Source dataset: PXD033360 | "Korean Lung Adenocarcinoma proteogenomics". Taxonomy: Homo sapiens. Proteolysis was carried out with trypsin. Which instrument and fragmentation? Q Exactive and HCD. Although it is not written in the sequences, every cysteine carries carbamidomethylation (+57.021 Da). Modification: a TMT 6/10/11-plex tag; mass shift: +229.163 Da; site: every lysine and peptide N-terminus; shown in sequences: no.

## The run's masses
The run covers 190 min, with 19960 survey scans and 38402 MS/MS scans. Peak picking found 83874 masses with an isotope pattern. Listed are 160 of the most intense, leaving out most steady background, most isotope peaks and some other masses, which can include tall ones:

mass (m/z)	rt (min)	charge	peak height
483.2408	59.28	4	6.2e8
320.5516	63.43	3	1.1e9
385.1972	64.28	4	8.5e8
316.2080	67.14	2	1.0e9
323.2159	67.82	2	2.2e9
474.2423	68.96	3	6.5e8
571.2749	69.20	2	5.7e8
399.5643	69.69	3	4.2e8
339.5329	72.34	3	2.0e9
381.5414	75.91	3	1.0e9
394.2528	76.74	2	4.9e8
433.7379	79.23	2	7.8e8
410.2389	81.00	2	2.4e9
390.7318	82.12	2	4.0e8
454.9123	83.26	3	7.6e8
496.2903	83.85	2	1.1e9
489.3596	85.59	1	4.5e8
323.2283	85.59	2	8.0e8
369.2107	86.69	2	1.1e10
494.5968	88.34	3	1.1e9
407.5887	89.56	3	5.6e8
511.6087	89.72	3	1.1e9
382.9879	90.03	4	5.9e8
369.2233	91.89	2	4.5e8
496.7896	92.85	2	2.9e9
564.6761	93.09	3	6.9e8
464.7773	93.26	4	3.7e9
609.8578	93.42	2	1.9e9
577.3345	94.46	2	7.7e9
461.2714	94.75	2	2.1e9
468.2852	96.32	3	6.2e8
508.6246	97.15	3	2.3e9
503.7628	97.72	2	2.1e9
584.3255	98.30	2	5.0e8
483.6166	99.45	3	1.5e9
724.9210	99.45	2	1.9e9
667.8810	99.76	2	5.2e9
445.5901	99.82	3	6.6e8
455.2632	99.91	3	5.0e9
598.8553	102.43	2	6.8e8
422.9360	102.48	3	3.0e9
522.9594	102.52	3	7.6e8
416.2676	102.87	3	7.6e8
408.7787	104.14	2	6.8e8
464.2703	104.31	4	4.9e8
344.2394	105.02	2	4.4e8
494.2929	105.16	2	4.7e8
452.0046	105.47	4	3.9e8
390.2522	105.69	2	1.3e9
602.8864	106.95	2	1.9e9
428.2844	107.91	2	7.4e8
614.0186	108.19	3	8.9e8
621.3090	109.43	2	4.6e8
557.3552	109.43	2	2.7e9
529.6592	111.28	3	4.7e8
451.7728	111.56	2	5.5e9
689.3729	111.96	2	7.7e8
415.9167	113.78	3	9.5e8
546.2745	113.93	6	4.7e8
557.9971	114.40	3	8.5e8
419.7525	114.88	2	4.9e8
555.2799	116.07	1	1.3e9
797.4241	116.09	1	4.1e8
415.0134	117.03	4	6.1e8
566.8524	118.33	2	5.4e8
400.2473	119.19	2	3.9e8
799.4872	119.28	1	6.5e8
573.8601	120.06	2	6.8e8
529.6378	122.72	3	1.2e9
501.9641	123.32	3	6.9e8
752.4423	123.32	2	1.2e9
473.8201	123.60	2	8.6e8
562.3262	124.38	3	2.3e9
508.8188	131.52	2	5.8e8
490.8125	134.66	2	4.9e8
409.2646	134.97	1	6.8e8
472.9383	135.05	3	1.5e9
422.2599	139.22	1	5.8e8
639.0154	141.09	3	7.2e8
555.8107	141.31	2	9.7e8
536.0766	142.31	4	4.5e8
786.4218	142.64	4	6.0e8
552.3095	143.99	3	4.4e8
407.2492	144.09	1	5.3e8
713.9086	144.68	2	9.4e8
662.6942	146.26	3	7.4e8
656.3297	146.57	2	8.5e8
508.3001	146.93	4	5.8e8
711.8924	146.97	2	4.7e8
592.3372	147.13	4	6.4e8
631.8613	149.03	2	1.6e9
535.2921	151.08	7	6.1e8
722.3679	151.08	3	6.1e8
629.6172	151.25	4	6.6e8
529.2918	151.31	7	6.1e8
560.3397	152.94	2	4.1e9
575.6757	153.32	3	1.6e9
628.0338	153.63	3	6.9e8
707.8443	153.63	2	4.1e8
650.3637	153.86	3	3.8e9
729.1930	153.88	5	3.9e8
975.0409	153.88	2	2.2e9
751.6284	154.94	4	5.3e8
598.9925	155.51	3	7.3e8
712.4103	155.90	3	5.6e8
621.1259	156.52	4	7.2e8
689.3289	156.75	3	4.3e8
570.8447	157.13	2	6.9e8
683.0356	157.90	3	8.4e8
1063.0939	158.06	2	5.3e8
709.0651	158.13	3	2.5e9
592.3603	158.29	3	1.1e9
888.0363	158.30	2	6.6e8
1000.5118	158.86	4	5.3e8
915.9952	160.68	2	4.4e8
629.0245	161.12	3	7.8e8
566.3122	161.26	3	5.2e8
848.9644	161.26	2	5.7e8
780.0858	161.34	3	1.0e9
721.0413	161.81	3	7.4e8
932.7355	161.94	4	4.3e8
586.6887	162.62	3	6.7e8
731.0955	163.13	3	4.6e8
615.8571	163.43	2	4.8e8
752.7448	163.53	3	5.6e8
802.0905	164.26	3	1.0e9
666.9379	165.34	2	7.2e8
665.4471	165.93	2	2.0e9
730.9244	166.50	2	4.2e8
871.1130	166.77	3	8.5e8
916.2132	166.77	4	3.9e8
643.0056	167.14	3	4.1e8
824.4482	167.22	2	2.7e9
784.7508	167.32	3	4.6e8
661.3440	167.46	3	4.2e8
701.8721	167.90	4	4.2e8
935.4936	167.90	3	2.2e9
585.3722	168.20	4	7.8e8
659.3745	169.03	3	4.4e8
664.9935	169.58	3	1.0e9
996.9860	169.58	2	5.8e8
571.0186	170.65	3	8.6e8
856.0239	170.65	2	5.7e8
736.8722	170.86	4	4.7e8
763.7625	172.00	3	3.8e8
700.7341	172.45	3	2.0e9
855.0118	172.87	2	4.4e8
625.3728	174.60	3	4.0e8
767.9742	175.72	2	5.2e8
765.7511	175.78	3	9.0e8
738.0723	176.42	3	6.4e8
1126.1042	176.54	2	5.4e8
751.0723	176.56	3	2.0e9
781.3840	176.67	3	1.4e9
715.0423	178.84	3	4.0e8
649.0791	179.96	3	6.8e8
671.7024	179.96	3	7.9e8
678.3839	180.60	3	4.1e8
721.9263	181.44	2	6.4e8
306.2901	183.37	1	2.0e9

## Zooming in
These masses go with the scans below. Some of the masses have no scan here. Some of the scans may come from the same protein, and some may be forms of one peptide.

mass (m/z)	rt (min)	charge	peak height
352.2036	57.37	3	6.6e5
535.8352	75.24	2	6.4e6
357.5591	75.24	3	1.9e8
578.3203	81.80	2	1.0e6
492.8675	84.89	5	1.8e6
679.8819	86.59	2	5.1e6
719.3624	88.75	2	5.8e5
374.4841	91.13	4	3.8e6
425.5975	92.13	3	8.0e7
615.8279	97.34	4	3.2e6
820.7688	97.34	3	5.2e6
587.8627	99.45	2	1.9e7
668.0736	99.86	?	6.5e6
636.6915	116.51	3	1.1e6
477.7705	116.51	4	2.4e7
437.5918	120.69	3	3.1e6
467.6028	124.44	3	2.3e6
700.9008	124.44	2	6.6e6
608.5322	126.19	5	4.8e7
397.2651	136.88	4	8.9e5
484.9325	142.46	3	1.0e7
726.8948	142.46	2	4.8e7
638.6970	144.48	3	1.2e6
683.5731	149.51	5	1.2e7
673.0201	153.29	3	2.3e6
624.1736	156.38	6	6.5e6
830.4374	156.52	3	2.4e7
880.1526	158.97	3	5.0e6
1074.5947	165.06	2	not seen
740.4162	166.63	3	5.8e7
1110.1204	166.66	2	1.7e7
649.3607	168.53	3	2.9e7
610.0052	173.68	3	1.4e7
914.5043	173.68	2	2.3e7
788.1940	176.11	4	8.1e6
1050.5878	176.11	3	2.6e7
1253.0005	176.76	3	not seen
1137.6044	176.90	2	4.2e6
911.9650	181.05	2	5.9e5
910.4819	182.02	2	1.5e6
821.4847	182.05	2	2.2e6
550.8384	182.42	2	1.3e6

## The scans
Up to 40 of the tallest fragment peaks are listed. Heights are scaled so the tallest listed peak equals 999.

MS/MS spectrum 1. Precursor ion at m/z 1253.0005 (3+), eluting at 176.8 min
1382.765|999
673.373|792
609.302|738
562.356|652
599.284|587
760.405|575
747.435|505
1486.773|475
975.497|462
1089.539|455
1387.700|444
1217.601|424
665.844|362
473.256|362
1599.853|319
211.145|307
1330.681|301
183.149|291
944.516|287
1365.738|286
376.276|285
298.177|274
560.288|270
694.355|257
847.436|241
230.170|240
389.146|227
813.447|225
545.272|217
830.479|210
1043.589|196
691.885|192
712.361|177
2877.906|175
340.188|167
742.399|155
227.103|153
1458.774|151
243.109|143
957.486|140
Fragment ions:
y1 +K	376.276
y2 +W	562.356
y4 +GQ	747.435
b2 +QD	473.256
b3 +S	560.288
b4 +L	673.373
b5 +S	760.405
b6 +S	847.436
b7 +Q	975.497
b8 +N	1089.539
b9 +Q	1217.601
b10 +L	1330.681
b11 +G	1387.700
b12 +V	1486.773
b13 +L	1599.853
y5-CH4SO	830.479
y6-CH4SO	944.516
y7-CH4SO	1043.589
y10-CH4SO	1382.765
b5-H2O	742.399
b7-H2O	957.486
a12	1458.774
int. LP-CO	183.149
int. LP	211.145
int. PE	227.103
int. QN	243.109
int. PLS	298.177
int. IPE	340.188
int. SWD	389.146
int. PLSWD	599.284
intact tag	230.170
Leading candidate: QDSLSSQNQLGVLPLSWDIPELVNM(+15.99)GQWK, probability 90%
Source protein: Complement C3 (C3, P01024)

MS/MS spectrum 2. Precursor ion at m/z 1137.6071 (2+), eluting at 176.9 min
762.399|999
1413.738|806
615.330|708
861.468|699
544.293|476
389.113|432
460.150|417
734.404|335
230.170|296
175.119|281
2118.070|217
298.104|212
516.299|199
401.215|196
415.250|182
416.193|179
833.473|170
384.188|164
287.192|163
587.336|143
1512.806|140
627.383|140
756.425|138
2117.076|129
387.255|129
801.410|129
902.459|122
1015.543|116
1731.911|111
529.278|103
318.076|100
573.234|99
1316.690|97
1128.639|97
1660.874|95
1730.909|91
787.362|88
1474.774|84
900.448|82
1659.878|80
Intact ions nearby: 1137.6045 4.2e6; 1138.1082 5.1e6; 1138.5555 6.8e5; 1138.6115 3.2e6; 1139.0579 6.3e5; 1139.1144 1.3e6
Fragment ions:
y1 +R	175.119
y3 +PE	401.215
y5 +LL	627.383
y6 +E	756.425
y11	1316.690
y12 +P	1413.738
y13 +V	1512.806
y14 +F	1659.878
y15 +A	1730.909
b1 +G	287.192
b2 +Q	415.250
b3 +E	544.293
b4 +A	615.330
b5 +F	762.399
b6 +V	861.468
b8 +PG	1015.543
y3-NH3	384.188
a2	387.255
a3	516.299
a4	587.336
a5	734.404
a6	833.473
int. PGFN	416.193
int. PGFNI	529.278
intact tag	230.170
y14 13C	1660.874
y15 13C	1731.911
Leading candidate: GQEAFVPGFNIEELLPER, probability 99%
Source protein: Carbonic anhydrase 12 (CA12, O43570)

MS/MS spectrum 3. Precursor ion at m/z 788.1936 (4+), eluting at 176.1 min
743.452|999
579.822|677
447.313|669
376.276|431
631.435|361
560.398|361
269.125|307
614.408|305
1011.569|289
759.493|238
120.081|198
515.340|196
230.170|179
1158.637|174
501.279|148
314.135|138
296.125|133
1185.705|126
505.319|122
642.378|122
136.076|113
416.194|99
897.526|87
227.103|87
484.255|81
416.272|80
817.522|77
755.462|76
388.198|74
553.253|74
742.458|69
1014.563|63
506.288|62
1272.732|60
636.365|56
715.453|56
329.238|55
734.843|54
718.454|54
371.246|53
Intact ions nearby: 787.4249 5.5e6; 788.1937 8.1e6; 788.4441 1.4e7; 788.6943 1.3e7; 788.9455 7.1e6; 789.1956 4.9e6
Fragment ions:
y1 +K	376.276
y2 +A	447.313
y3 +I	560.398
y4 +A	631.435
y5 +Q	759.493
y9	1185.705
y10 +S	1272.732
b1 +V	329.238
b2 +S	416.272
b3 +V	515.340
b4 +V	614.408
b5 +E	743.452
b7 +PG	897.526
b8 +N	1011.569
b9 +F	1158.637
a5	715.453
int. EP	227.103
int. PGN	269.125
int. SPE-H2O	296.125
int. SPE	314.135
int. PGNF	416.194
immonium F	120.081
immonium Y	136.076
intact tag	230.170
Leading candidate: VSVVEPGNFIAATSLYSPESIQAIAK, probability 99%
Source protein: D-beta-hydroxybutyrate dehydrogenase, mitochondrial (BDH1, Q02338)

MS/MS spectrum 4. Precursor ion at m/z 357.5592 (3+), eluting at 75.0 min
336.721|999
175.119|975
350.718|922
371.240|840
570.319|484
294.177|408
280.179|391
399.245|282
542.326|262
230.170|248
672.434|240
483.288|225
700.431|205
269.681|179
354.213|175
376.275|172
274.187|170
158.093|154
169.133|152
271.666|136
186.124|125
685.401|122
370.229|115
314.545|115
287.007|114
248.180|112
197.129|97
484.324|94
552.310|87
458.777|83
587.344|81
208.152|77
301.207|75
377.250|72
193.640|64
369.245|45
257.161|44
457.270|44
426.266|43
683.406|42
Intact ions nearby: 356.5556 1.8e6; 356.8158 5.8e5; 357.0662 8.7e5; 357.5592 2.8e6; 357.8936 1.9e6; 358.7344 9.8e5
Fragment ions:
y1 +R	175.119
y2 +V	274.187
y3 +P	371.240
y3^2	186.124
y4 +L	484.324
y7 +GGS	685.401
b1^2 +R	193.640
b4 +GGS	587.344
b4^2	294.177
b5 +L	700.431
b5^2	350.718
b6^2 +P	399.245
y1-NH3	158.093
y2-NH3	257.161
y3-NH3	354.213
b2-NH3	426.266
b3-NH3	483.288
b4-NH3	570.319
b5-NH3	683.406
a5	672.434
int. PV-CO	169.133
int. PV	197.129
intact tag	230.170
Leading candidate: RGGSLPVR, probability 99%
Source protein: Basement membrane-specific heparan sulfate proteoglycan core protein (HSPG2, P98160)

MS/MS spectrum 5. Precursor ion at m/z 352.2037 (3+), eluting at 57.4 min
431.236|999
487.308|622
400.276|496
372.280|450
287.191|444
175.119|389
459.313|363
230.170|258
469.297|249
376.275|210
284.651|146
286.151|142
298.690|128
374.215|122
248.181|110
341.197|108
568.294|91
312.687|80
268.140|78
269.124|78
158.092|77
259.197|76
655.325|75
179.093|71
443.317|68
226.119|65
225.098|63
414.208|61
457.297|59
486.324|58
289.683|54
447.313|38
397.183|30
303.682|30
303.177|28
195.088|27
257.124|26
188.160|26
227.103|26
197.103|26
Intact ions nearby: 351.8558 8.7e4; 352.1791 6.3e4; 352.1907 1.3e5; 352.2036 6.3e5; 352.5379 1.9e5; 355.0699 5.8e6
Fragment ions:
y1 +R	175.119
y2 +Q	303.177
y3 +A	374.215
y4 +G	431.236
y5 +H	568.294
y5^2	284.651
y6 +S	655.325
b1 +G	287.191
b2 +L	400.276
b3 +S	487.308
b4^2 +H	312.687
b5^2 +G	341.197
y1-NH3	158.092
y2-NH3	286.151
y4-NH3	414.208
b3-H2O	469.297
b4-H2O^2	303.682
a1	259.197
a2	372.280
a3	459.313
int. HG	195.088
int. SH-CO	197.103
int. SH	225.098
int. GAQ	257.124
intact tag	230.170
Leading candidate: GLSHGAQR, probability 99%
Source protein: Polyamine deacetylase HDAC10 (HDAC10, Q969S8)

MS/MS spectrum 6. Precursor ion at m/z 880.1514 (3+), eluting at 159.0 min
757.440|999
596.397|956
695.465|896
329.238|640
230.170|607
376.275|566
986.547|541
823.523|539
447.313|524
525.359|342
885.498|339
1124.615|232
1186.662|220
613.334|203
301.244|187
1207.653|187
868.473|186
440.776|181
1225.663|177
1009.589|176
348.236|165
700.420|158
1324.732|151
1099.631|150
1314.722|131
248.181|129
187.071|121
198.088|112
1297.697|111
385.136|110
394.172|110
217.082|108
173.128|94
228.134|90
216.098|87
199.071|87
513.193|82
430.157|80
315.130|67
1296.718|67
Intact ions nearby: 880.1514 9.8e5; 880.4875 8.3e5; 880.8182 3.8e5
Fragment ions:
y1 +K	376.275
y2 +A	447.313
y5 +D(-18.01)GV	700.420
y6 +G	757.440
y7 +Q	885.498
y8 +T	986.547
y9 +L	1099.631
y10 +S	1186.662
y11 +Q	1314.722
b1 +V	329.238
b3 +PV	525.359
b4 +A	596.397
b5 +V	695.465
b6 +Q	823.523
b8 +GE	1009.589
b9 +D	1124.615
b10 +T	1225.663
b11 +V	1324.732
y7-NH3	868.473
y11-H2O	1296.718
y11-NH3	1297.697
b10-H2O	1207.653
a1	301.244
int. GE	187.071
int. QS-H2O	198.088
int. DT-H2O	199.071
int. QS	216.098
int. DT	217.082
int. VQ	228.134
int. QGE	315.130
int. QGED	430.157
intact tag	230.170
Leading candidate: VPVAVQGEDTVQSLTQGD(-18.01)GVAK, probability 85%
Source protein: Complement C3 (C3, P01024)

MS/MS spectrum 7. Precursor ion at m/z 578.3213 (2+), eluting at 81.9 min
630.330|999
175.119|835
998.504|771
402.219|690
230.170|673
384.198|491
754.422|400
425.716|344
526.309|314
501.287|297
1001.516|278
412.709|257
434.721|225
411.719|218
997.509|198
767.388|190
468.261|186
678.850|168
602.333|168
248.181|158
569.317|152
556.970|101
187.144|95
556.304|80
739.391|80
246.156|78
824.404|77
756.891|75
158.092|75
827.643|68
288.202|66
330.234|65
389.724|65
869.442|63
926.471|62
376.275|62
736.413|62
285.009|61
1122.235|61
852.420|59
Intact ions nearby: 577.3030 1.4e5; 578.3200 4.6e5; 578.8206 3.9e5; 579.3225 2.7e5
Fragment ions:
y1 +R	175.119
y2 +I	288.202
y4 +HT	526.309
y6 +VE	754.422
y7 +D	869.442
b2 +GD	402.219
b3 +V	501.287
b4 +E	630.330
b5 +H	767.388
b5^2	384.198
b6^2 +T	434.721
y1-NH3	158.092
y6-H2O	736.413
y7-NH3	852.420
b6-H2O^2	425.716
a4	602.333
a5	739.391
precursor-H2O^2	569.317
intact tag	230.170
Leading candidate: GDVEHTIR, probability 99%
Source protein: GMP reductase 2 (GMPR2, Q9P2T1)

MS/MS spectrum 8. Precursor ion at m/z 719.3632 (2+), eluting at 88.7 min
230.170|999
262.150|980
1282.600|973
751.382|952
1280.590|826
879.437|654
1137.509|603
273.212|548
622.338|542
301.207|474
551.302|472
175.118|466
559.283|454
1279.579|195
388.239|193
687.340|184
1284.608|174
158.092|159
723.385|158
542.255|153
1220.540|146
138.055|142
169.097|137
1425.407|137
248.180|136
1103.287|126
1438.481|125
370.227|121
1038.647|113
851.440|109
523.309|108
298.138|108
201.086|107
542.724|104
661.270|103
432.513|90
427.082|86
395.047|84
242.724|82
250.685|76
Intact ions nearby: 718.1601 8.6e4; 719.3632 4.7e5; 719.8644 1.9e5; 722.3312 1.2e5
Fragment ions:
y1 +R	175.118
y2 +S	262.150
y5 +PAE	559.283
y6 +Q	687.340
y10	1137.509
b1 +A	301.207
b2 +S	388.239
b3 +Y	551.302
b4 +A	622.338
b5 +Q(+0.98)	751.382
b6 +Q	879.437
y1-NH3	158.092
y5-NH3	542.255
b2-H2O	370.227
a1	273.212
a3	523.309
a5	723.385
a6	851.440
int. PA	169.097
int. AQ(+0.98)	201.086
int. PAE	298.138
intact tag	230.170
Leading candidate: ASYAQ(+0.98)QPAESR, probability 99%
Source protein: Basement membrane-specific heparan sulfate proteoglycan core protein (HSPG2, P98160)

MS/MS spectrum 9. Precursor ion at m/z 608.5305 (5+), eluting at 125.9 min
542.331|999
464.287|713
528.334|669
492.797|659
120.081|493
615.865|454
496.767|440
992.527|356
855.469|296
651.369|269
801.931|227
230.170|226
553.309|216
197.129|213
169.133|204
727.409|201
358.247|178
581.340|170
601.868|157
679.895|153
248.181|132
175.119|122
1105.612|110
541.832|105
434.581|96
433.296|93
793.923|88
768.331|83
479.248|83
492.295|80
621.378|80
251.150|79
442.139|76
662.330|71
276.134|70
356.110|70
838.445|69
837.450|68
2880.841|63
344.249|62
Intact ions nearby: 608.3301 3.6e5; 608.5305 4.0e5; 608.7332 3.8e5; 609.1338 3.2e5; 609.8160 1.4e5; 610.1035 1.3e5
Fragment ions:
y1 +R	175.119
b2^2 +QK	358.247
b4^2 +PD	464.287
b5^2 +G	492.797
b6^2 +V	542.331
b7^2 +F	615.865
b8^2 +Q	679.895
b10^2 +ED	801.931
b11^2 +A	837.450
y7-CH4SO	727.409
y8-CH4SO	855.469
y9-CH4SO	992.527
y10-CH4SO	1105.612
int. PV-CO	169.133
int. PV	197.129
int. IH	251.150
int. FQ	276.134
immonium F	120.081
intact tag	230.170
Leading candidate: QKPDGVFQEDAPVIHQEM(+15.99)IGGLR, probability 90%
Source protein: Complement C3 (C3, P01024)

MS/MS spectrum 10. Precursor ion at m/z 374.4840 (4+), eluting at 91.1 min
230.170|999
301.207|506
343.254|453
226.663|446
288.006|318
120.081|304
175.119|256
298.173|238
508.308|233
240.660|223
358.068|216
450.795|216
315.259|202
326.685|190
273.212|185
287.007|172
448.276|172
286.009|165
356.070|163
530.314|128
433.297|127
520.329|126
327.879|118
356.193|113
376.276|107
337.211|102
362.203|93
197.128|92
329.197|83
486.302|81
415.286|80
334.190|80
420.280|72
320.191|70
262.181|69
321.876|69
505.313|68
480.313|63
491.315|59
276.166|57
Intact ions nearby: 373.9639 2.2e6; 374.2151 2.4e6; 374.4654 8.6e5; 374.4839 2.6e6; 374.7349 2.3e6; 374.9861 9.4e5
Fragment ions:
y1 +R	175.119
y2 +T	276.166
y4 +LP	486.302
y6^2 +GK	450.795
y7^2 +N(+0.98)	508.308
b1 +L	343.254
b2 +H	480.313
b2^2	240.660
b3^2 +N(+0.98)	298.173
b4^2 +G	326.685
b5^2 +K	505.313
b5^3	337.211
y3-NH3	356.193
a1	315.259
int. N(+0.98)GK	530.314
intact tag	230.170
Leading candidate: LHN(+0.98)GKLPTR, probability 99%
Source protein: Basement membrane-specific heparan sulfate proteoglycan core protein (HSPG2, P98160)

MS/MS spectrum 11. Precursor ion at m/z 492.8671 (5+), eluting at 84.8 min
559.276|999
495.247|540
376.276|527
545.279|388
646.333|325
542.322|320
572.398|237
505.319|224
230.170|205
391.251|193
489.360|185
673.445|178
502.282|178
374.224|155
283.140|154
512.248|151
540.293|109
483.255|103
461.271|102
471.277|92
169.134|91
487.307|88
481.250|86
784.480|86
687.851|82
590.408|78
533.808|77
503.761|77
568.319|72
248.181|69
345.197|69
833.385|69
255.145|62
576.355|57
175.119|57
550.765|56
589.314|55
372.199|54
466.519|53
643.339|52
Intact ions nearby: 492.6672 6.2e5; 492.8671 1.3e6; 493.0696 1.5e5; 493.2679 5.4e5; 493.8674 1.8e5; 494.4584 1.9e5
Fragment ions:
y1 +K	376.276
y2 +L	489.360
y3 +T	590.408
b2 +SG	374.224
b3 +Q	502.282
b4 +S	589.314
b6 +ED	833.385
b7^2 +R	495.247
b8^2 +Q	559.276
y3-H2O	572.398
y4-CH4SO	673.445
b8-NH3^2	550.765
int. PGQ	283.140
intact tag	230.170
Leading candidate: SGQSEDRQPVPGQQM(+15.99)TLK, probability 90%
Source protein: Complement C3 (C3, P01024)

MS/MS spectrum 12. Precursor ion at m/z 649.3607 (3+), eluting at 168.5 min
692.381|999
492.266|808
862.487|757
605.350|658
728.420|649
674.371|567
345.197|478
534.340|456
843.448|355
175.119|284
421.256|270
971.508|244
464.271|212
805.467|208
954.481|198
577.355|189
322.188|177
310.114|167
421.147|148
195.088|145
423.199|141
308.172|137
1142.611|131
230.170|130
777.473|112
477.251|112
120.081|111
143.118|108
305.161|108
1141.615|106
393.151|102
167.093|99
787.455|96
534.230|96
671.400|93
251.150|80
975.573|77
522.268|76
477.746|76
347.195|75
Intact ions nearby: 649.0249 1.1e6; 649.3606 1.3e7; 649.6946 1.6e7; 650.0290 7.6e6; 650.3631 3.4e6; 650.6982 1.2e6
Fragment ions:
y1 +R	175.119
y2 +F	322.188
y3 +V	421.256
y4 +L	534.340
y5 +H	671.400
y6 +G	728.420
y7 +D	843.448
y8 +Q	971.508
y10 +GL	1141.615
b1 +D	345.197
b2 +F	492.266
b3 +I	605.350
b4 +S	692.381
b5 +L	805.467
b6 +G	862.487
b7 +L	975.573
y2-NH3	305.161
y8-NH3	954.481
y8-H2O^2	477.251
y8-NH3^2	477.746
b4-H2O	674.371
b5-H2O	787.455
a2	464.271
a3	577.355
a5	777.473
int. GH-CO	167.093
int. GH	195.088
int. HL	251.150
int. GHL	308.172
int. DGH	310.114
int. DGHL	423.199
immonium F	120.081
intact tag	230.170
y10 13C	1142.611
Leading candidate: DFISLGLQDGHLVFR, probability 99%
Source protein: Basement membrane-specific heparan sulfate proteoglycan core protein (HSPG2, P98160)

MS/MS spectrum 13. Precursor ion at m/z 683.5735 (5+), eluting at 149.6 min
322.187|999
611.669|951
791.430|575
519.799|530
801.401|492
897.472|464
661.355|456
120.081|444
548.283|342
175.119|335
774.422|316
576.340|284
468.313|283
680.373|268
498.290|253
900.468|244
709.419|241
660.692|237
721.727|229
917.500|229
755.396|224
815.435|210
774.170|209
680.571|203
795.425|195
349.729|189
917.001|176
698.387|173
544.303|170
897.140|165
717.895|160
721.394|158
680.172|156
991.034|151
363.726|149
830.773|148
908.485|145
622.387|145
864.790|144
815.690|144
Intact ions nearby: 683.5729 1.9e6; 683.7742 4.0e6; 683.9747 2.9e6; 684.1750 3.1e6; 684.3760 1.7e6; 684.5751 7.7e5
Fragment ions:
y1 +R	175.119
y2 +F	322.187
y4 +PE	548.283
y8	917.500
y10^2 +GL	544.303
y12^2 +SF	661.355
y13^2 +I	717.895
y14^2 +F	791.430
y16^2 +PD	897.472
y22^3	830.773
b5^2	363.726
b8^2 +PTN	519.799
b9^2 +L	576.340
b12^3 +ANR	498.290
b15^2 +QPD	917.001
b15^3	611.669
b16^3 +F	660.692
b17^3 +I	698.387
b20^3 +SFG	795.425
y7-NH3	801.401
y8-NH3	900.468
b2-NH3	468.313
b4-NH3	622.387
b5-NH3	709.419
b15-NH3^2	908.485
precursor-NH3^5	680.172
immonium F	120.081
precursor-NH3^5 13C	680.373
precursor-NH3^5 13C2	680.571
Leading candidate: RVPGSPTNLANRQPDFISFGLVGGRPEFR, probability 99%
Source protein: Basement membrane-specific heparan sulfate proteoglycan core protein (HSPG2, P98160)

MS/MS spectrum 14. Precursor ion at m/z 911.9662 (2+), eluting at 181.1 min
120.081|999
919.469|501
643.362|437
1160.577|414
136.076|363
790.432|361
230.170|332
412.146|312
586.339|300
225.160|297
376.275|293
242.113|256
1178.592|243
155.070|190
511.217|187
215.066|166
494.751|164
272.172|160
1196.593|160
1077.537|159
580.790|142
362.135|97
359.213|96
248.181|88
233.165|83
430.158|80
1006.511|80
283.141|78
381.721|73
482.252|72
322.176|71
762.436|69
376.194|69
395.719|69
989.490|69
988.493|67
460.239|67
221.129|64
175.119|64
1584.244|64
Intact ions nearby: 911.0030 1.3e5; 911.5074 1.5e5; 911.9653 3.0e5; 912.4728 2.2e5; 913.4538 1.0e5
Fragment ions: -
Leading candidate: not identified

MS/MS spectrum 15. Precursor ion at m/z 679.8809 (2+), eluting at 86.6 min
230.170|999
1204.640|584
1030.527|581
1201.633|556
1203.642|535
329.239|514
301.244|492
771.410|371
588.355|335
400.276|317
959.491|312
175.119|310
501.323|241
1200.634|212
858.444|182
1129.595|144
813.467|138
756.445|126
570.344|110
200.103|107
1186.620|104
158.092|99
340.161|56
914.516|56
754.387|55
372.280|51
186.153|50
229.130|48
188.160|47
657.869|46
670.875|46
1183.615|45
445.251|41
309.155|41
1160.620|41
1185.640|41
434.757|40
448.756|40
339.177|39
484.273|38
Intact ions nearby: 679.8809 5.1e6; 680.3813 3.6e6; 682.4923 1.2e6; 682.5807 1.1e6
Fragment ions:
y1 +R	175.119
y4 +AQA	445.251
y8	771.410
y9 +S	858.444
y10 +T	959.491
y11 +A	1030.527
b1 +V	329.239
b2 +A	400.276
b3 +T	501.323
b4 +S	588.355
b6 +PA	756.445
b7 +G	813.467
b8 +T	914.516
y1-NH3	158.092
y2-NH3	229.130
y8-NH3	754.387
b4-H2O	570.344
a1	301.244
a2	372.280
precursor-H2O^2	670.875
int. AQ	200.103
intact tag	230.170
Leading candidate: VATSPAGTAQAR, probability 99%
Source protein: Basement membrane-specific heparan sulfate proteoglycan core protein (HSPG2, P98160)

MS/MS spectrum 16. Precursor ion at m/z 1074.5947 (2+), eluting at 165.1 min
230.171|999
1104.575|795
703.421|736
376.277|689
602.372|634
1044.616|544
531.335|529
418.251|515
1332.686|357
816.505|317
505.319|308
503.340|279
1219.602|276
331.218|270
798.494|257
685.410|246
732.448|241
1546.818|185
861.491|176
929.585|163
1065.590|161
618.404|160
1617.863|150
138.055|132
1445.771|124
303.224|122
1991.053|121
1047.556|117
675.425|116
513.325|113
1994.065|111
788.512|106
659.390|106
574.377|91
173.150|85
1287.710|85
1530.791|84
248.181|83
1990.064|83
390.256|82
Fragment ions:
y1 +K	376.277
y2 +E	505.319
y3 +L	618.404
y4 +N	732.448
y5 +E	861.491
y7 +GE	1047.556
y8 +G	1104.575
y9 +D	1219.602
y10 +L	1332.686
y11 +I	1445.771
y12 +T	1546.818
y13 +A	1617.863
b1 +T	331.218
b2 +S	418.251
b3 +L	531.335
b4 +A	602.372
b5 +T	703.421
b6 +I	816.505
b7 +L	929.585
b8 +D	1044.616
b11 +GGE	1287.710
b13 +EN	1530.791
b3-H2O	513.325
b5-H2O	685.410
b6-H2O	798.494
a1	303.224
a2	390.256
a3	503.340
a4	574.377
a5	675.425
a6	788.512
precursor-H2O^2	1065.590
intact tag	230.171
Leading candidate: TSLATILDGGEENLEK, probability 99%
Source protein: Negative elongation factor C/D (NELFCD, Q8IXH7)

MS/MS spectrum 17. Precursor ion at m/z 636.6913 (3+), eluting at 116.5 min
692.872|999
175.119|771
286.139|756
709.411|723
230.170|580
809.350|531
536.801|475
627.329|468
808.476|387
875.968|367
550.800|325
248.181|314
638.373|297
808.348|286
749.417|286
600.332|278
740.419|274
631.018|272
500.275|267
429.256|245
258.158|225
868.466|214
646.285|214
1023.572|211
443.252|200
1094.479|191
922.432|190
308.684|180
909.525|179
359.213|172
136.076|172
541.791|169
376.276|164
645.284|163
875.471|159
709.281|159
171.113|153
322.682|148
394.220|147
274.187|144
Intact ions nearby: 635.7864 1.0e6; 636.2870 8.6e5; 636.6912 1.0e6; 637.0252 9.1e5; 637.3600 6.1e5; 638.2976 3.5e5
Fragment ions:
y1 +R	175.119
y2 +V	274.187
y5 +NLH	638.373
y6 +A	709.411
y7 +V	808.476
y8 +T	909.525
y9 +N	1023.572
b1 +E	359.213
b2^2 +R	258.158
b3^2 +E	322.682
b5^2 +LQ	443.252
b6^2 +N	500.275
b7^2 +T	550.800
b8^2 +V	600.332
b10^2 +AN	692.872
b11^2 +L	749.417
y3-NH3	394.220
b3-NH3	627.329
b4-NH3	740.419
b5-NH3	868.466
b7-H2O^2	541.791
precursor-NH3^3	631.018
int. VA	171.113
intact tag	230.170
Leading candidate: ERELQNTVANLHVR, probability 99%
Source protein: Secretory carrier-associated membrane protein 2 (SCAMP2, O15127)

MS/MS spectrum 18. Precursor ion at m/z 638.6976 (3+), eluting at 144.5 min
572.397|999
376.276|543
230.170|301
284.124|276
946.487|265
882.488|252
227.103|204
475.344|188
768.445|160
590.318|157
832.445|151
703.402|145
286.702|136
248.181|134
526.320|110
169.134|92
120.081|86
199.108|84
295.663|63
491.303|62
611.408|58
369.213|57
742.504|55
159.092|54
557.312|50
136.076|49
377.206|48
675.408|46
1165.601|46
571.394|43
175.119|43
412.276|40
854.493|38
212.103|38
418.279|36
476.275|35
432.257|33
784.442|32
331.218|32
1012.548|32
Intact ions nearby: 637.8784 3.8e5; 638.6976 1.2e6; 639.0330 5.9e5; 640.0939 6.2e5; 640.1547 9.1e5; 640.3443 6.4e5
Fragment ions:
y1 +K	376.276
y2 +V	475.344
y3 +P	572.397
y3^2	286.702
y5 +GI	742.504
b1 +M(+15.99)	377.206
b2 +V	476.275
b3 +N	590.318
b4 +I	703.402
b5 +E	832.445
b6 +N	946.487
b2-CH4SO	412.276
b3-CH4SO	526.320
b5-CH4SO	768.445
b6-CH4SO	882.488
b9-CH4SO	1165.601
a4	675.408
int. PE-CO	199.108
int. NP	212.103
int. PE	227.103
int. PEG	284.124
intact tag	230.170
Leading candidate: M(+15.99)VNIENPEGIPVK, probability 99%
Source protein: Complement C3 (C3, P01024)

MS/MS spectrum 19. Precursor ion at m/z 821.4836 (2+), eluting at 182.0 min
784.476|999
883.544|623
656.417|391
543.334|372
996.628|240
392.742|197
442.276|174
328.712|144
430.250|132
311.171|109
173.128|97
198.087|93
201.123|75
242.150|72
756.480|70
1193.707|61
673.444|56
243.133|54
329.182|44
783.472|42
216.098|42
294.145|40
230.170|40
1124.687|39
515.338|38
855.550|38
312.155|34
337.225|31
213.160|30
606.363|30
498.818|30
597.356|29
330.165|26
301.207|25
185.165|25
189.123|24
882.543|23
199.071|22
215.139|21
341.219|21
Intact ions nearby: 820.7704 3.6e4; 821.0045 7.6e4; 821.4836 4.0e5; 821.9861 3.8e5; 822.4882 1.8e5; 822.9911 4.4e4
Fragment ions:
y2 +AV	189.123
b1 +A	301.207
b2 +E	430.250
b3 +L	543.334
b4 +L	656.417
b5 +Q	784.476
b6 +V	883.544
b7 +L	996.628
b8 +Q	1124.687
b9-H2O	1193.707
a3	515.338
a5	756.480
a6	855.550
int. SL-CO	173.128
int. VL-CO	185.165
int. QS-H2O	198.087
int. SL	201.123
int. VL	213.160
int. EL-CO	215.139
int. QS	216.098
int. LQ	242.150
int. EL	243.133
int. LQS-H2O	311.171
int. SLE-H2O	312.155
int. LQS	329.182
int. SLE	330.165
int. LQV	341.219
intact tag	230.170
Leading candidate: AELLQVLQSLEAV, probability 99%
Source protein: Basement membrane-specific heparan sulfate proteoglycan core protein (HSPG2, P98160)

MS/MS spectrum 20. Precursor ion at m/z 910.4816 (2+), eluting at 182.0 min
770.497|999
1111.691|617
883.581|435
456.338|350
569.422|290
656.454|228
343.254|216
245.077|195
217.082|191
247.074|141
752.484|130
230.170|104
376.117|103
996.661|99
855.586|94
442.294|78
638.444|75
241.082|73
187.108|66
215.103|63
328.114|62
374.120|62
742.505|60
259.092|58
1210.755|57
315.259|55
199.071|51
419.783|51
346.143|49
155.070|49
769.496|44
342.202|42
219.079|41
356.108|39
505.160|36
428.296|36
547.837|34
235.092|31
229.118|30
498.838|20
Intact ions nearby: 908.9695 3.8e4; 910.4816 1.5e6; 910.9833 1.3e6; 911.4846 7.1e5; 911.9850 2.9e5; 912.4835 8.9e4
Fragment ions:
y2 +ES	235.092
b1 +I	343.254
b2 +L	456.338
b3 +L	569.422
b4 +S	656.454
b5 +N	770.497
b6 +I	883.581
b7 +L	996.661
b8 +D	1111.691
b9 +V	1210.755
y2-H2O	217.082
b4-H2O	638.444
b5-H2O	752.484
a1	315.259
a5	742.505
a6	855.586
int. DV-CO	187.108
int. DV	215.103
int. MD-CO	219.079
int. LD	229.118
int. EE-H2O	241.082
int. DE	245.077
int. MD	247.074
int. EE	259.092
int. ILD	342.202
int. DVM	346.143
int. DEE-H2O	356.108
int. DEE	374.120
int. MDE	376.117
int. MDEE	505.160
intact tag	230.170
Leading candidate: ILLSNILDVMDEES, probability 99%
Source protein: Tyrosine-protein kinase BTK (BTK, Q06187)

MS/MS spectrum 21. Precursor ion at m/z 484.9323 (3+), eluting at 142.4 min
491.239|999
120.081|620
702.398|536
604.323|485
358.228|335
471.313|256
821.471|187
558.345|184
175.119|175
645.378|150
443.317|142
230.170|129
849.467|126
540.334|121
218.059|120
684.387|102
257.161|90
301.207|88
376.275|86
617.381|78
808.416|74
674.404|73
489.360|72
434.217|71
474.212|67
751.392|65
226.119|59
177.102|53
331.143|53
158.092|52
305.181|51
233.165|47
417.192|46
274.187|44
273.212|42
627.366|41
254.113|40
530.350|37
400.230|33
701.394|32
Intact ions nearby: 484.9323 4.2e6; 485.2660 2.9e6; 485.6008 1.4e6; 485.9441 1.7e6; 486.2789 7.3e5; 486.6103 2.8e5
Fragment ions:
y1 +R	175.119
y2 +V	274.187
y3 +C	434.217
y4 +G	491.239
y5 +I	604.323
y6 +F	751.392
y7 +G	808.416
b1 +A	301.207
b2 +G	358.228
b3 +L	471.313
b4 +S	558.345
b5 +S	645.378
b6 +G	702.398
b7 +F	849.467
y1-NH3	158.092
y2-NH3	257.161
y3-NH3	417.192
y4-NH3	474.212
b4-H2O	540.334
b5-H2O	627.366
b6-H2O	684.387
a1	273.212
a3	443.317
a4	530.350
a5	617.381
a6	674.404
a7	821.471
int. GC	218.059
int. IGC	331.143
immonium F	120.081
intact tag	230.170
Leading candidate: AGLSSGFIGCVR, probability 99%
Source protein: Basement membrane-specific heparan sulfate proteoglycan core protein (HSPG2, P98160)

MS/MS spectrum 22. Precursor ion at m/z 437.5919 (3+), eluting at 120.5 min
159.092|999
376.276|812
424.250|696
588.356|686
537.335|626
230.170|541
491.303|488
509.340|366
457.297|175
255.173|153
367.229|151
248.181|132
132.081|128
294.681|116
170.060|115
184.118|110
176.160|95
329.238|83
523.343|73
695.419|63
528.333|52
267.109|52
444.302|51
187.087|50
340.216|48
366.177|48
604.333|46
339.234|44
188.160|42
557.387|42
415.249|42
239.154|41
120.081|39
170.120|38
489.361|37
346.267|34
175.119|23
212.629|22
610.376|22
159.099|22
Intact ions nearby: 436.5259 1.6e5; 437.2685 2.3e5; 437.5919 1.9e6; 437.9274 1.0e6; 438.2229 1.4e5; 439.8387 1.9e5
Fragment ions:
y1 +K	376.276
y2 +D	491.303
y3 +P	588.356
y3^2	294.681
b1 +H	367.229
b1^2	184.118
b2 +G	424.250
b2^2	212.629
b3 +L	537.335
a1	339.234
a3	509.340
immonium W	159.092
intact tag	230.170
Leading candidate: HGLWPDK, probability 95%
Source protein: Ribonuclease T2 (RNASET2, O00584)

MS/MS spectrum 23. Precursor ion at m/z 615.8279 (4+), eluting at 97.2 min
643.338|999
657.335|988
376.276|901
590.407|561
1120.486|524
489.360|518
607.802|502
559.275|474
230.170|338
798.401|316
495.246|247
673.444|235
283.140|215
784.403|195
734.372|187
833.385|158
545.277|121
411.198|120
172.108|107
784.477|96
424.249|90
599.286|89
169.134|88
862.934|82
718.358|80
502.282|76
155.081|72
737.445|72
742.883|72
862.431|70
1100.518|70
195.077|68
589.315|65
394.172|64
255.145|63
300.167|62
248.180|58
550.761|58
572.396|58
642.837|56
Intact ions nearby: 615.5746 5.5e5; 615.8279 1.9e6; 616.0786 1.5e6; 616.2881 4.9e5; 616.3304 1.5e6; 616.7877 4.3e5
The same neutral mass as scan 11, at another charge, but 12 min later. Shared peaks include scan 11's b3, b4, b6, b7^2, b8^2, y1, y2 and y3.
Fragment ions:
y1 +K	376.276
y2 +L	489.360
y3 +T	590.407
y4 +M(+15.99)	737.445
b3 +SGQ	502.282
b4 +S	589.315
b5 +E	718.358
b6 +D	833.385
b7^2 +R	495.246
b8^2 +Q	559.275
b9^2 +P	607.802
b10^2 +V	657.335
b12^2 +PG	734.372
b13^2 +Q	798.401
b14^2 +Q	862.431
y3-H2O	572.396
y4-CH4SO	673.444
y5-H2O^2	424.249
b8-NH3	1100.518
b8-NH3^2	550.761
b9-NH3^2	599.286
int. PG	155.081
int. PGQ	283.140
int. PGQQ	411.198
intact tag	230.170
b14^2 13C	862.934
Leading candidate: SGQSEDRQPVPGQQM(+15.99)TLK, probability 99%
Source protein: Complement C3 (C3, P01024)

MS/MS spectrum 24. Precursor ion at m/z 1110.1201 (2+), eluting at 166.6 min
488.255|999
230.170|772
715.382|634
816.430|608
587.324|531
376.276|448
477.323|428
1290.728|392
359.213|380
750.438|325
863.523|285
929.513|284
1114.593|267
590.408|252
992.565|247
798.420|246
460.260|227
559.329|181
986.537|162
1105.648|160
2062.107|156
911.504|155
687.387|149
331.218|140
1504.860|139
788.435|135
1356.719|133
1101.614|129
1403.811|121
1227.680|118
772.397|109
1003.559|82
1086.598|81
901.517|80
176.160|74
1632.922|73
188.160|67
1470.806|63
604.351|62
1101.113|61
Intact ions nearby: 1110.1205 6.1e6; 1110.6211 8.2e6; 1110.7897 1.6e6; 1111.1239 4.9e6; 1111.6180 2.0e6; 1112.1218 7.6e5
Fragment ions:
y1 +K	376.276
y2 +T	477.323
y3 +L	590.408
y4 +C	750.438
y5 +L	863.523
y6 +E	992.565
y7 +I	1105.648
y9 +GQ	1290.728
y10 +I	1403.811
y11 +T	1504.860
y12 +Q	1632.922
b1 +E	359.213
b2 +E	488.255
b3 +V	587.324
b4 +Q	715.382
b5 +T	816.430
b6 +I	929.513
b7 +G	986.537
b8 +Q	1114.593
b9 +I	1227.680
b10 +E	1356.719
b5-H2O	798.420
b6-H2O	911.504
a1	331.218
a2	460.260
a3	559.329
a4	687.387
a5	788.435
a6	901.517
a8	1086.598
precursor-H2O^2	1101.113
precursor-NH3^2	1101.614
intact tag	230.170
Leading candidate: EEVQTIGQIELCLTK, probability 99%
Source protein: Ribonuclease T2 (RNASET2, O00584)

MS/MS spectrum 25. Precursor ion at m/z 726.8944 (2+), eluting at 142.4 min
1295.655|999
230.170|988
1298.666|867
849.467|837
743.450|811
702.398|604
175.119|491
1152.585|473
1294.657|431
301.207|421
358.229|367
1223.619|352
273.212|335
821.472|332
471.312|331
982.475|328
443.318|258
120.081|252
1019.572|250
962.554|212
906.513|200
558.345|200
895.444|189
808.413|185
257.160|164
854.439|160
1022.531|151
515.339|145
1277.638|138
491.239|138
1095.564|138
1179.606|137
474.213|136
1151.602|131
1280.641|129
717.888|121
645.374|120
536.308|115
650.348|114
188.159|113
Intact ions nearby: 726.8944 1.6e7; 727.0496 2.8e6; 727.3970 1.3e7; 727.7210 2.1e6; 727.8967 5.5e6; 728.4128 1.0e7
The same neutral mass as scan 21, in a different charge state and at about the same time. The peaks in common include scan 21's b3, b4, b5, b6, b7, y1, y4 and y7.
Fragment ions:
y1 +R	175.119
y4 +GCV	491.239
y7 +GFI	808.413
y8 +S	895.444
y9 +S	982.475
y10 +L	1095.564
y11 +G	1152.585
b1 +A	301.207
b2 +G	358.229
b3 +L	471.312
b4 +S	558.345
b5 +S	645.374
b6 +G	702.398
b7 +F	849.467
b8 +I	962.554
b9 +G	1019.572
b10 +C	1179.606
y2-NH3	257.160
y4-NH3	474.213
a1	273.212
a3	443.318
a7	821.472
a10	1151.602
precursor-H2O^2	717.888
immonium F	120.081
intact tag	230.170
Leading candidate: AGLSSGFIGCVR, probability 99%
Source protein: Basement membrane-specific heparan sulfate proteoglycan core protein (HSPG2, P98160)

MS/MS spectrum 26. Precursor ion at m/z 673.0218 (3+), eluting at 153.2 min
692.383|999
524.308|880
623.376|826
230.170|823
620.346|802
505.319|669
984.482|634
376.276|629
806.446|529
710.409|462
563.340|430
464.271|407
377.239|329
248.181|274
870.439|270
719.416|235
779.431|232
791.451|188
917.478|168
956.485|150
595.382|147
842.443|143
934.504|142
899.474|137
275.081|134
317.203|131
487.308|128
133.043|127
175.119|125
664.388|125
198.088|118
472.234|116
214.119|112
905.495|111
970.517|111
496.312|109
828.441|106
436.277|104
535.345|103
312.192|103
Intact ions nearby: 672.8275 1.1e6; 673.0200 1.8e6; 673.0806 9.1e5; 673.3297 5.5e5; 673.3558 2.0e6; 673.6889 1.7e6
Fragment ions:
y1 +K	376.276
y2 +E	505.319
y3 +D	620.346
y4 +V	719.416
y5 +S	806.446
y6 +Q	934.504
b1 +F	377.239
b2 +F	524.308
b3 +V	623.376
b4 +S	710.409
b5 +C	870.439
b6 +N	984.482
y2-H2O	487.308
y6-NH3	917.478
a2	496.312
a3	595.382
a5	842.443
a6	956.485
int. NV	214.119
int. CN	275.081
immonium C(cam)	133.043
intact tag	230.170
Leading candidate: FFVSCNVQSVDEK, probability 99%
Source protein: Acyl-coenzyme A thioesterase THEM4 (THEM4, Q5T1C6)

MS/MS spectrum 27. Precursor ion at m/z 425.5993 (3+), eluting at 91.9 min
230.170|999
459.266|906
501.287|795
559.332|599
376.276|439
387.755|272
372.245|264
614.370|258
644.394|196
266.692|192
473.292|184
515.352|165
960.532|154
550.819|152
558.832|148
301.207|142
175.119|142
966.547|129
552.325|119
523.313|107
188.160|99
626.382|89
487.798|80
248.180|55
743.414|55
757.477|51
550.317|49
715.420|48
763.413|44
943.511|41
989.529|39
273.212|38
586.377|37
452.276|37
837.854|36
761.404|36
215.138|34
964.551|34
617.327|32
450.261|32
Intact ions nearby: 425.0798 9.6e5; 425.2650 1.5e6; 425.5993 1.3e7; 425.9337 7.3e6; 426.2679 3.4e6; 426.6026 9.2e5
Fragment ions:
y1 +K	376.276
y2^2 +R	266.692
y4^2 +LE	387.755
y5^2 +E	452.276
y6^2 +A	487.798
b1 +A	301.207
b2 +A	372.245
b3 +E	501.287
b4 +L	614.370
b5 +E	743.414
b6^2 +R	450.261
y2-NH3	515.352
y3-NH3	644.394
y4-NH3	757.477
a1	273.212
a3	473.292
a4	586.377
a5	715.420
intact tag	230.170
Leading candidate: AAELERK, probability 99%
Source protein: Secretory carrier-associated membrane protein 2 (SCAMP2, O15127)

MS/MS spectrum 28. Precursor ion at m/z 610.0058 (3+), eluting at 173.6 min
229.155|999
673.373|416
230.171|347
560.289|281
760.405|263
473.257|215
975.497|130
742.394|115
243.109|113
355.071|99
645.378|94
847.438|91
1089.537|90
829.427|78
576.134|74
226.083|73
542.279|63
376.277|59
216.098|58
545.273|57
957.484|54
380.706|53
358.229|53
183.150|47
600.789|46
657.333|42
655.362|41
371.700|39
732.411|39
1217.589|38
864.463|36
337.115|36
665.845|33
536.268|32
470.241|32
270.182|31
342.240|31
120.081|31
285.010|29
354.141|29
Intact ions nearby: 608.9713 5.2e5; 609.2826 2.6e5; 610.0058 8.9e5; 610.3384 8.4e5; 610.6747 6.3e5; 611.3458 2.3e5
Compared with scan 1, the neutral mass is about 1928.98 Da lighter. Shared peaks include scan 1's b2, b3, b4, b5, b6, b7, b8 and b9.
Fragment ions:
y2 +PL	229.155
y3 +L	342.240
b1 +Q	358.229
b2 +D	473.257
b3 +S	560.289
b4 +L	673.373
b5 +S	760.405
b6 +S	847.438
b7 +Q	975.497
b8 +N	1089.537
b9 +Q	1217.589
b3-H2O	542.279
b4-H2O	655.362
b5-H2O	742.394
b6-H2O	829.427
b7-H2O	957.484
a4	645.378
a5	732.411
int. SQ	216.098
int. QN	243.109
int. LGV	270.182
intact tag	230.171
Leading candidate: QDSLSSQNQLGVLPL, probability 99%
Source protein: Complement C3 (C3, P01024)

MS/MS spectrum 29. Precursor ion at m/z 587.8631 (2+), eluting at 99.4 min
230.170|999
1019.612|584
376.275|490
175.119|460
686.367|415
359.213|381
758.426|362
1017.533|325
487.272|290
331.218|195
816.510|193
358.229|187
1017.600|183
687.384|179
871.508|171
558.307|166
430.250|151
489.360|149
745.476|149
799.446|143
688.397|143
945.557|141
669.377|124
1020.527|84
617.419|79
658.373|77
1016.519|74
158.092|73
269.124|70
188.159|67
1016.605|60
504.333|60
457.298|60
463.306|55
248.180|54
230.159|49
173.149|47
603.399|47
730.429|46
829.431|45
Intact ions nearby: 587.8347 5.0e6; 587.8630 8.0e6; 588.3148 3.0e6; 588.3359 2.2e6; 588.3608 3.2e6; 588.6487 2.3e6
Fragment ions:
y1 +K	376.275
y2 +L	489.360
y3 +Q	617.419
y5 +GA	745.476
y6 +A	816.510
b1 +E	359.213
b2 +A	430.250
b3 +G	487.272
b4 +A	558.307
b5 +Q	686.367
b6 +L	799.446
a1	331.218
a5	658.373
intact tag	230.170
Leading candidate: EAGAQLK, probability 99%
Source protein: Uteroglobin (SCGB1A1, P11684)

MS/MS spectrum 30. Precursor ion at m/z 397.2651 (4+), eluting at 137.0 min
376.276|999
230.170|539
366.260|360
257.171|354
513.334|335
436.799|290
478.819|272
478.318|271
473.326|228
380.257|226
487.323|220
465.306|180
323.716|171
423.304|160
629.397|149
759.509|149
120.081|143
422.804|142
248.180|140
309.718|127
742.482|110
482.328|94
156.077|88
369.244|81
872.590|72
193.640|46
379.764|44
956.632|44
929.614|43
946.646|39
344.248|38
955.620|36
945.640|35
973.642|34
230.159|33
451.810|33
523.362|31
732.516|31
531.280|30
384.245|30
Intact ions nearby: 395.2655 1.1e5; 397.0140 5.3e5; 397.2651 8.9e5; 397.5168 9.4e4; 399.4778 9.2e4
Fragment ions:
y1 +K	376.276
y2 +H	513.334
y2^2	257.171
b1^2 +R	193.640
b3^2 +LF	323.716
b4 +L	759.509
b4^2	380.257
b5 +L	872.590
b5^2	436.799
b6 +T	973.642
b6^2	487.323
b2-NH3	482.328
b3-NH3	629.397
b4-NH3	742.482
b6-H2O	955.620
b6-H2O^2	478.318
a6	945.640
immonium F	120.081
intact tag	230.170
b6-H2O^2 13C	478.819
a6 13C	946.646
Leading candidate: RLFLLTVHK isolated at M+1, probability 99%
Source protein: Tyrosine-protein kinase BTK (BTK, Q06187)

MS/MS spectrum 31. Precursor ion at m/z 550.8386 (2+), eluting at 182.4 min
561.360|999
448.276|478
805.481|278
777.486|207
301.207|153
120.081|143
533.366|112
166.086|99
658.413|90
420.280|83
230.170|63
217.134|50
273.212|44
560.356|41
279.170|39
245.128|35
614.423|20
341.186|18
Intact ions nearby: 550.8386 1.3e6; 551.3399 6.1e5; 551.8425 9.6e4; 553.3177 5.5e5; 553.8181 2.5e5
Fragment ions: -
Leading candidate: no reliable match

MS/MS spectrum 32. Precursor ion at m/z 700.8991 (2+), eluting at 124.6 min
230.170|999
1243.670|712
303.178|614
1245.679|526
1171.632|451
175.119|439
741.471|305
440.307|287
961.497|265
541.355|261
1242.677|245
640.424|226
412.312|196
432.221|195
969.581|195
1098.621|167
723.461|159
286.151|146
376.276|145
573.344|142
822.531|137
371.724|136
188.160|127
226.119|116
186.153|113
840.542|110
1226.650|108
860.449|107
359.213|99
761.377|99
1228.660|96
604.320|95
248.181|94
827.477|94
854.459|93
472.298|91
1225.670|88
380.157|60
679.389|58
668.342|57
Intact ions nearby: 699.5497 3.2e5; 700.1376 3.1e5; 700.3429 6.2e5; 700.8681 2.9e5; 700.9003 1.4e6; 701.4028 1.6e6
Fragment ions:
y1 +R	175.119
y2 +Q	303.178
y3 +E	432.221
y6 +TVE	761.377
y7 +V	860.449
y8 +T	961.497
b2 +PI	440.307
b3 +T	541.355
b4 +V	640.424
b5 +T	741.471
b6 +V	840.542
b7 +E	969.581
b8 +E	1098.621
y2-NH3	286.151
b5-H2O	723.461
b6-H2O	822.531
a2	412.312
intact tag	230.170
Leading candidate: PITVTVEEQR, probability 99%
Source protein: Basement membrane-specific heparan sulfate proteoglycan core protein (HSPG2, P98160)

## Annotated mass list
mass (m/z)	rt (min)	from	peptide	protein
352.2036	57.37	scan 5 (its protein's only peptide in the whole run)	GLSHGAQR	HDAC10 (rests on one peptide)
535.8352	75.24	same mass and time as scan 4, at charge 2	RGGSLPVR	HSPG2
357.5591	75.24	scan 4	RGGSLPVR	HSPG2
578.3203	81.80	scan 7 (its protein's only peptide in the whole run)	GDVEHTIR	GMPR2 (rests on one peptide)
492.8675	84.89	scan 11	SGQSEDRQPVPGQQM(+15.99)TLK	C3
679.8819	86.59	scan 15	VATSPAGTAQAR	HSPG2
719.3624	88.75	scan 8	ASYAQ(+0.98)QPAESR	HSPG2
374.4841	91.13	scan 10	LHN(+0.98)GKLPTR	HSPG2
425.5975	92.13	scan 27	AAELERK	SCAMP2
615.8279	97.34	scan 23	SGQSEDRQPVPGQQM(+15.99)TLK	C3
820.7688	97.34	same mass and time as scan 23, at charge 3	SGQSEDRQPVPGQQM(+15.99)TLK	C3
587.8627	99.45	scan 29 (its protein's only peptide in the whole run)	EAGAQLK	SCGB1A1 (rests on one peptide)
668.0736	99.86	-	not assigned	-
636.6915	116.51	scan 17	ERELQNTVANLHVR	SCAMP2
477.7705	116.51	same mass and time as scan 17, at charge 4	ERELQNTVANLHVR	SCAMP2
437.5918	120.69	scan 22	HGLWPDK	RNASET2
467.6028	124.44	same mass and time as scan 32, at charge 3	PITVTVEEQR	HSPG2
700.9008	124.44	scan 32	PITVTVEEQR	HSPG2
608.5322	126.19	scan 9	QKPDGVFQEDAPVIHQEM(+15.99)IGGLR	C3
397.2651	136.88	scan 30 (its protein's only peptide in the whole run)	RLFLLTVHK isolated at M+1	BTK (rests on one peptide)
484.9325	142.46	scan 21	AGLSSGFIGCVR	HSPG2
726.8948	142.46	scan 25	AGLSSGFIGCVR	HSPG2
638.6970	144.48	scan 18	M(+15.99)VNIENPEGIPVK	C3
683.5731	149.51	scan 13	RVPGSPTNLANRQPDFISFGLVGGRPEFR	HSPG2
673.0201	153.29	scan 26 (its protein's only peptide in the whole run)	FFVSCNVQSVDEK	THEM4 (rests on one peptide)
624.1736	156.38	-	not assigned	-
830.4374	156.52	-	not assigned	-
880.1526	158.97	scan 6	VPVAVQGEDTVQSLTQGD(-18.01)GVAK	C3
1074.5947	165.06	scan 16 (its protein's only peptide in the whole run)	TSLATILDGGEENLEK	NELFCD (rests on one peptide)
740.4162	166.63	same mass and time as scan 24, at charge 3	EEVQTIGQIELCLTK	RNASET2
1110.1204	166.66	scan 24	EEVQTIGQIELCLTK	RNASET2
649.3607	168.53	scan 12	DFISLGLQDGHLVFR	HSPG2
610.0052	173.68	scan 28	QDSLSSQNQLGVLPL	C3
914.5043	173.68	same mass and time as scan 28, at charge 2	QDSLSSQNQLGVLPL	C3
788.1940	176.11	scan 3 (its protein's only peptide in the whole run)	VSVVEPGNFIAATSLYSPESIQAIAK	BDH1 (rests on one peptide)
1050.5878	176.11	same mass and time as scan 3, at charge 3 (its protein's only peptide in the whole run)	VSVVEPGNFIAATSLYSPESIQAIAK	BDH1 (rests on one peptide)
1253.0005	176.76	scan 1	QDSLSSQNQLGVLPLSWDIPELVNM(+15.99)GQWK	C3
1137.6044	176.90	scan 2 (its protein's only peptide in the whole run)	GQEAFVPGFNIEELLPER	CA12 (rests on one peptide)
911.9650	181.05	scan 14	not assigned	-
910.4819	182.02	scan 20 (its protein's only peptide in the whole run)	ILLSNILDVMDEES	BTK (rests on one peptide)
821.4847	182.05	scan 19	AELLQVLQSLEAV	HSPG2
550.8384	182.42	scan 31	not assigned	-

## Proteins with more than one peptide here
- Scans 1, 6, 9, 11, 18, 23 and 28: 6 peptides of Complement C3 (C3, P01024). These scans cover residues 164-205, 387-408, 567-584 and 1112-1134 of its 1663 residues.
- Scans 4, 8, 10, 12, 13, 15, 19, 21, 25 and 32: 9 peptides of Basement membrane-specific heparan sulfate proteoglycan core protein (HSPG2, P98160). These scans cover residues 680-692, 1091-1101, 1770-1779, 1809-1817, 2026-2037, 2377-2384, 3708-3736, 3810-3821 and 4258-4272 of its 4391 residues.
- Scans 17 and 27: 2 peptides of Secretory carrier-associated membrane protein 2 (SCAMP2, O15127). These scans cover residues 96-116 of its 329 residues.
- Scans 20 and 30: 2 peptides of Tyrosine-protein kinase BTK (BTK, Q06187). These scans cover residues 28-36 and 646-659 of its 659 residues.
- Scans 22 and 24: 2 peptides of Ribonuclease T2 (RNASET2, O00584). These scans cover residues 65-71 and 191-205 of its 256 residues.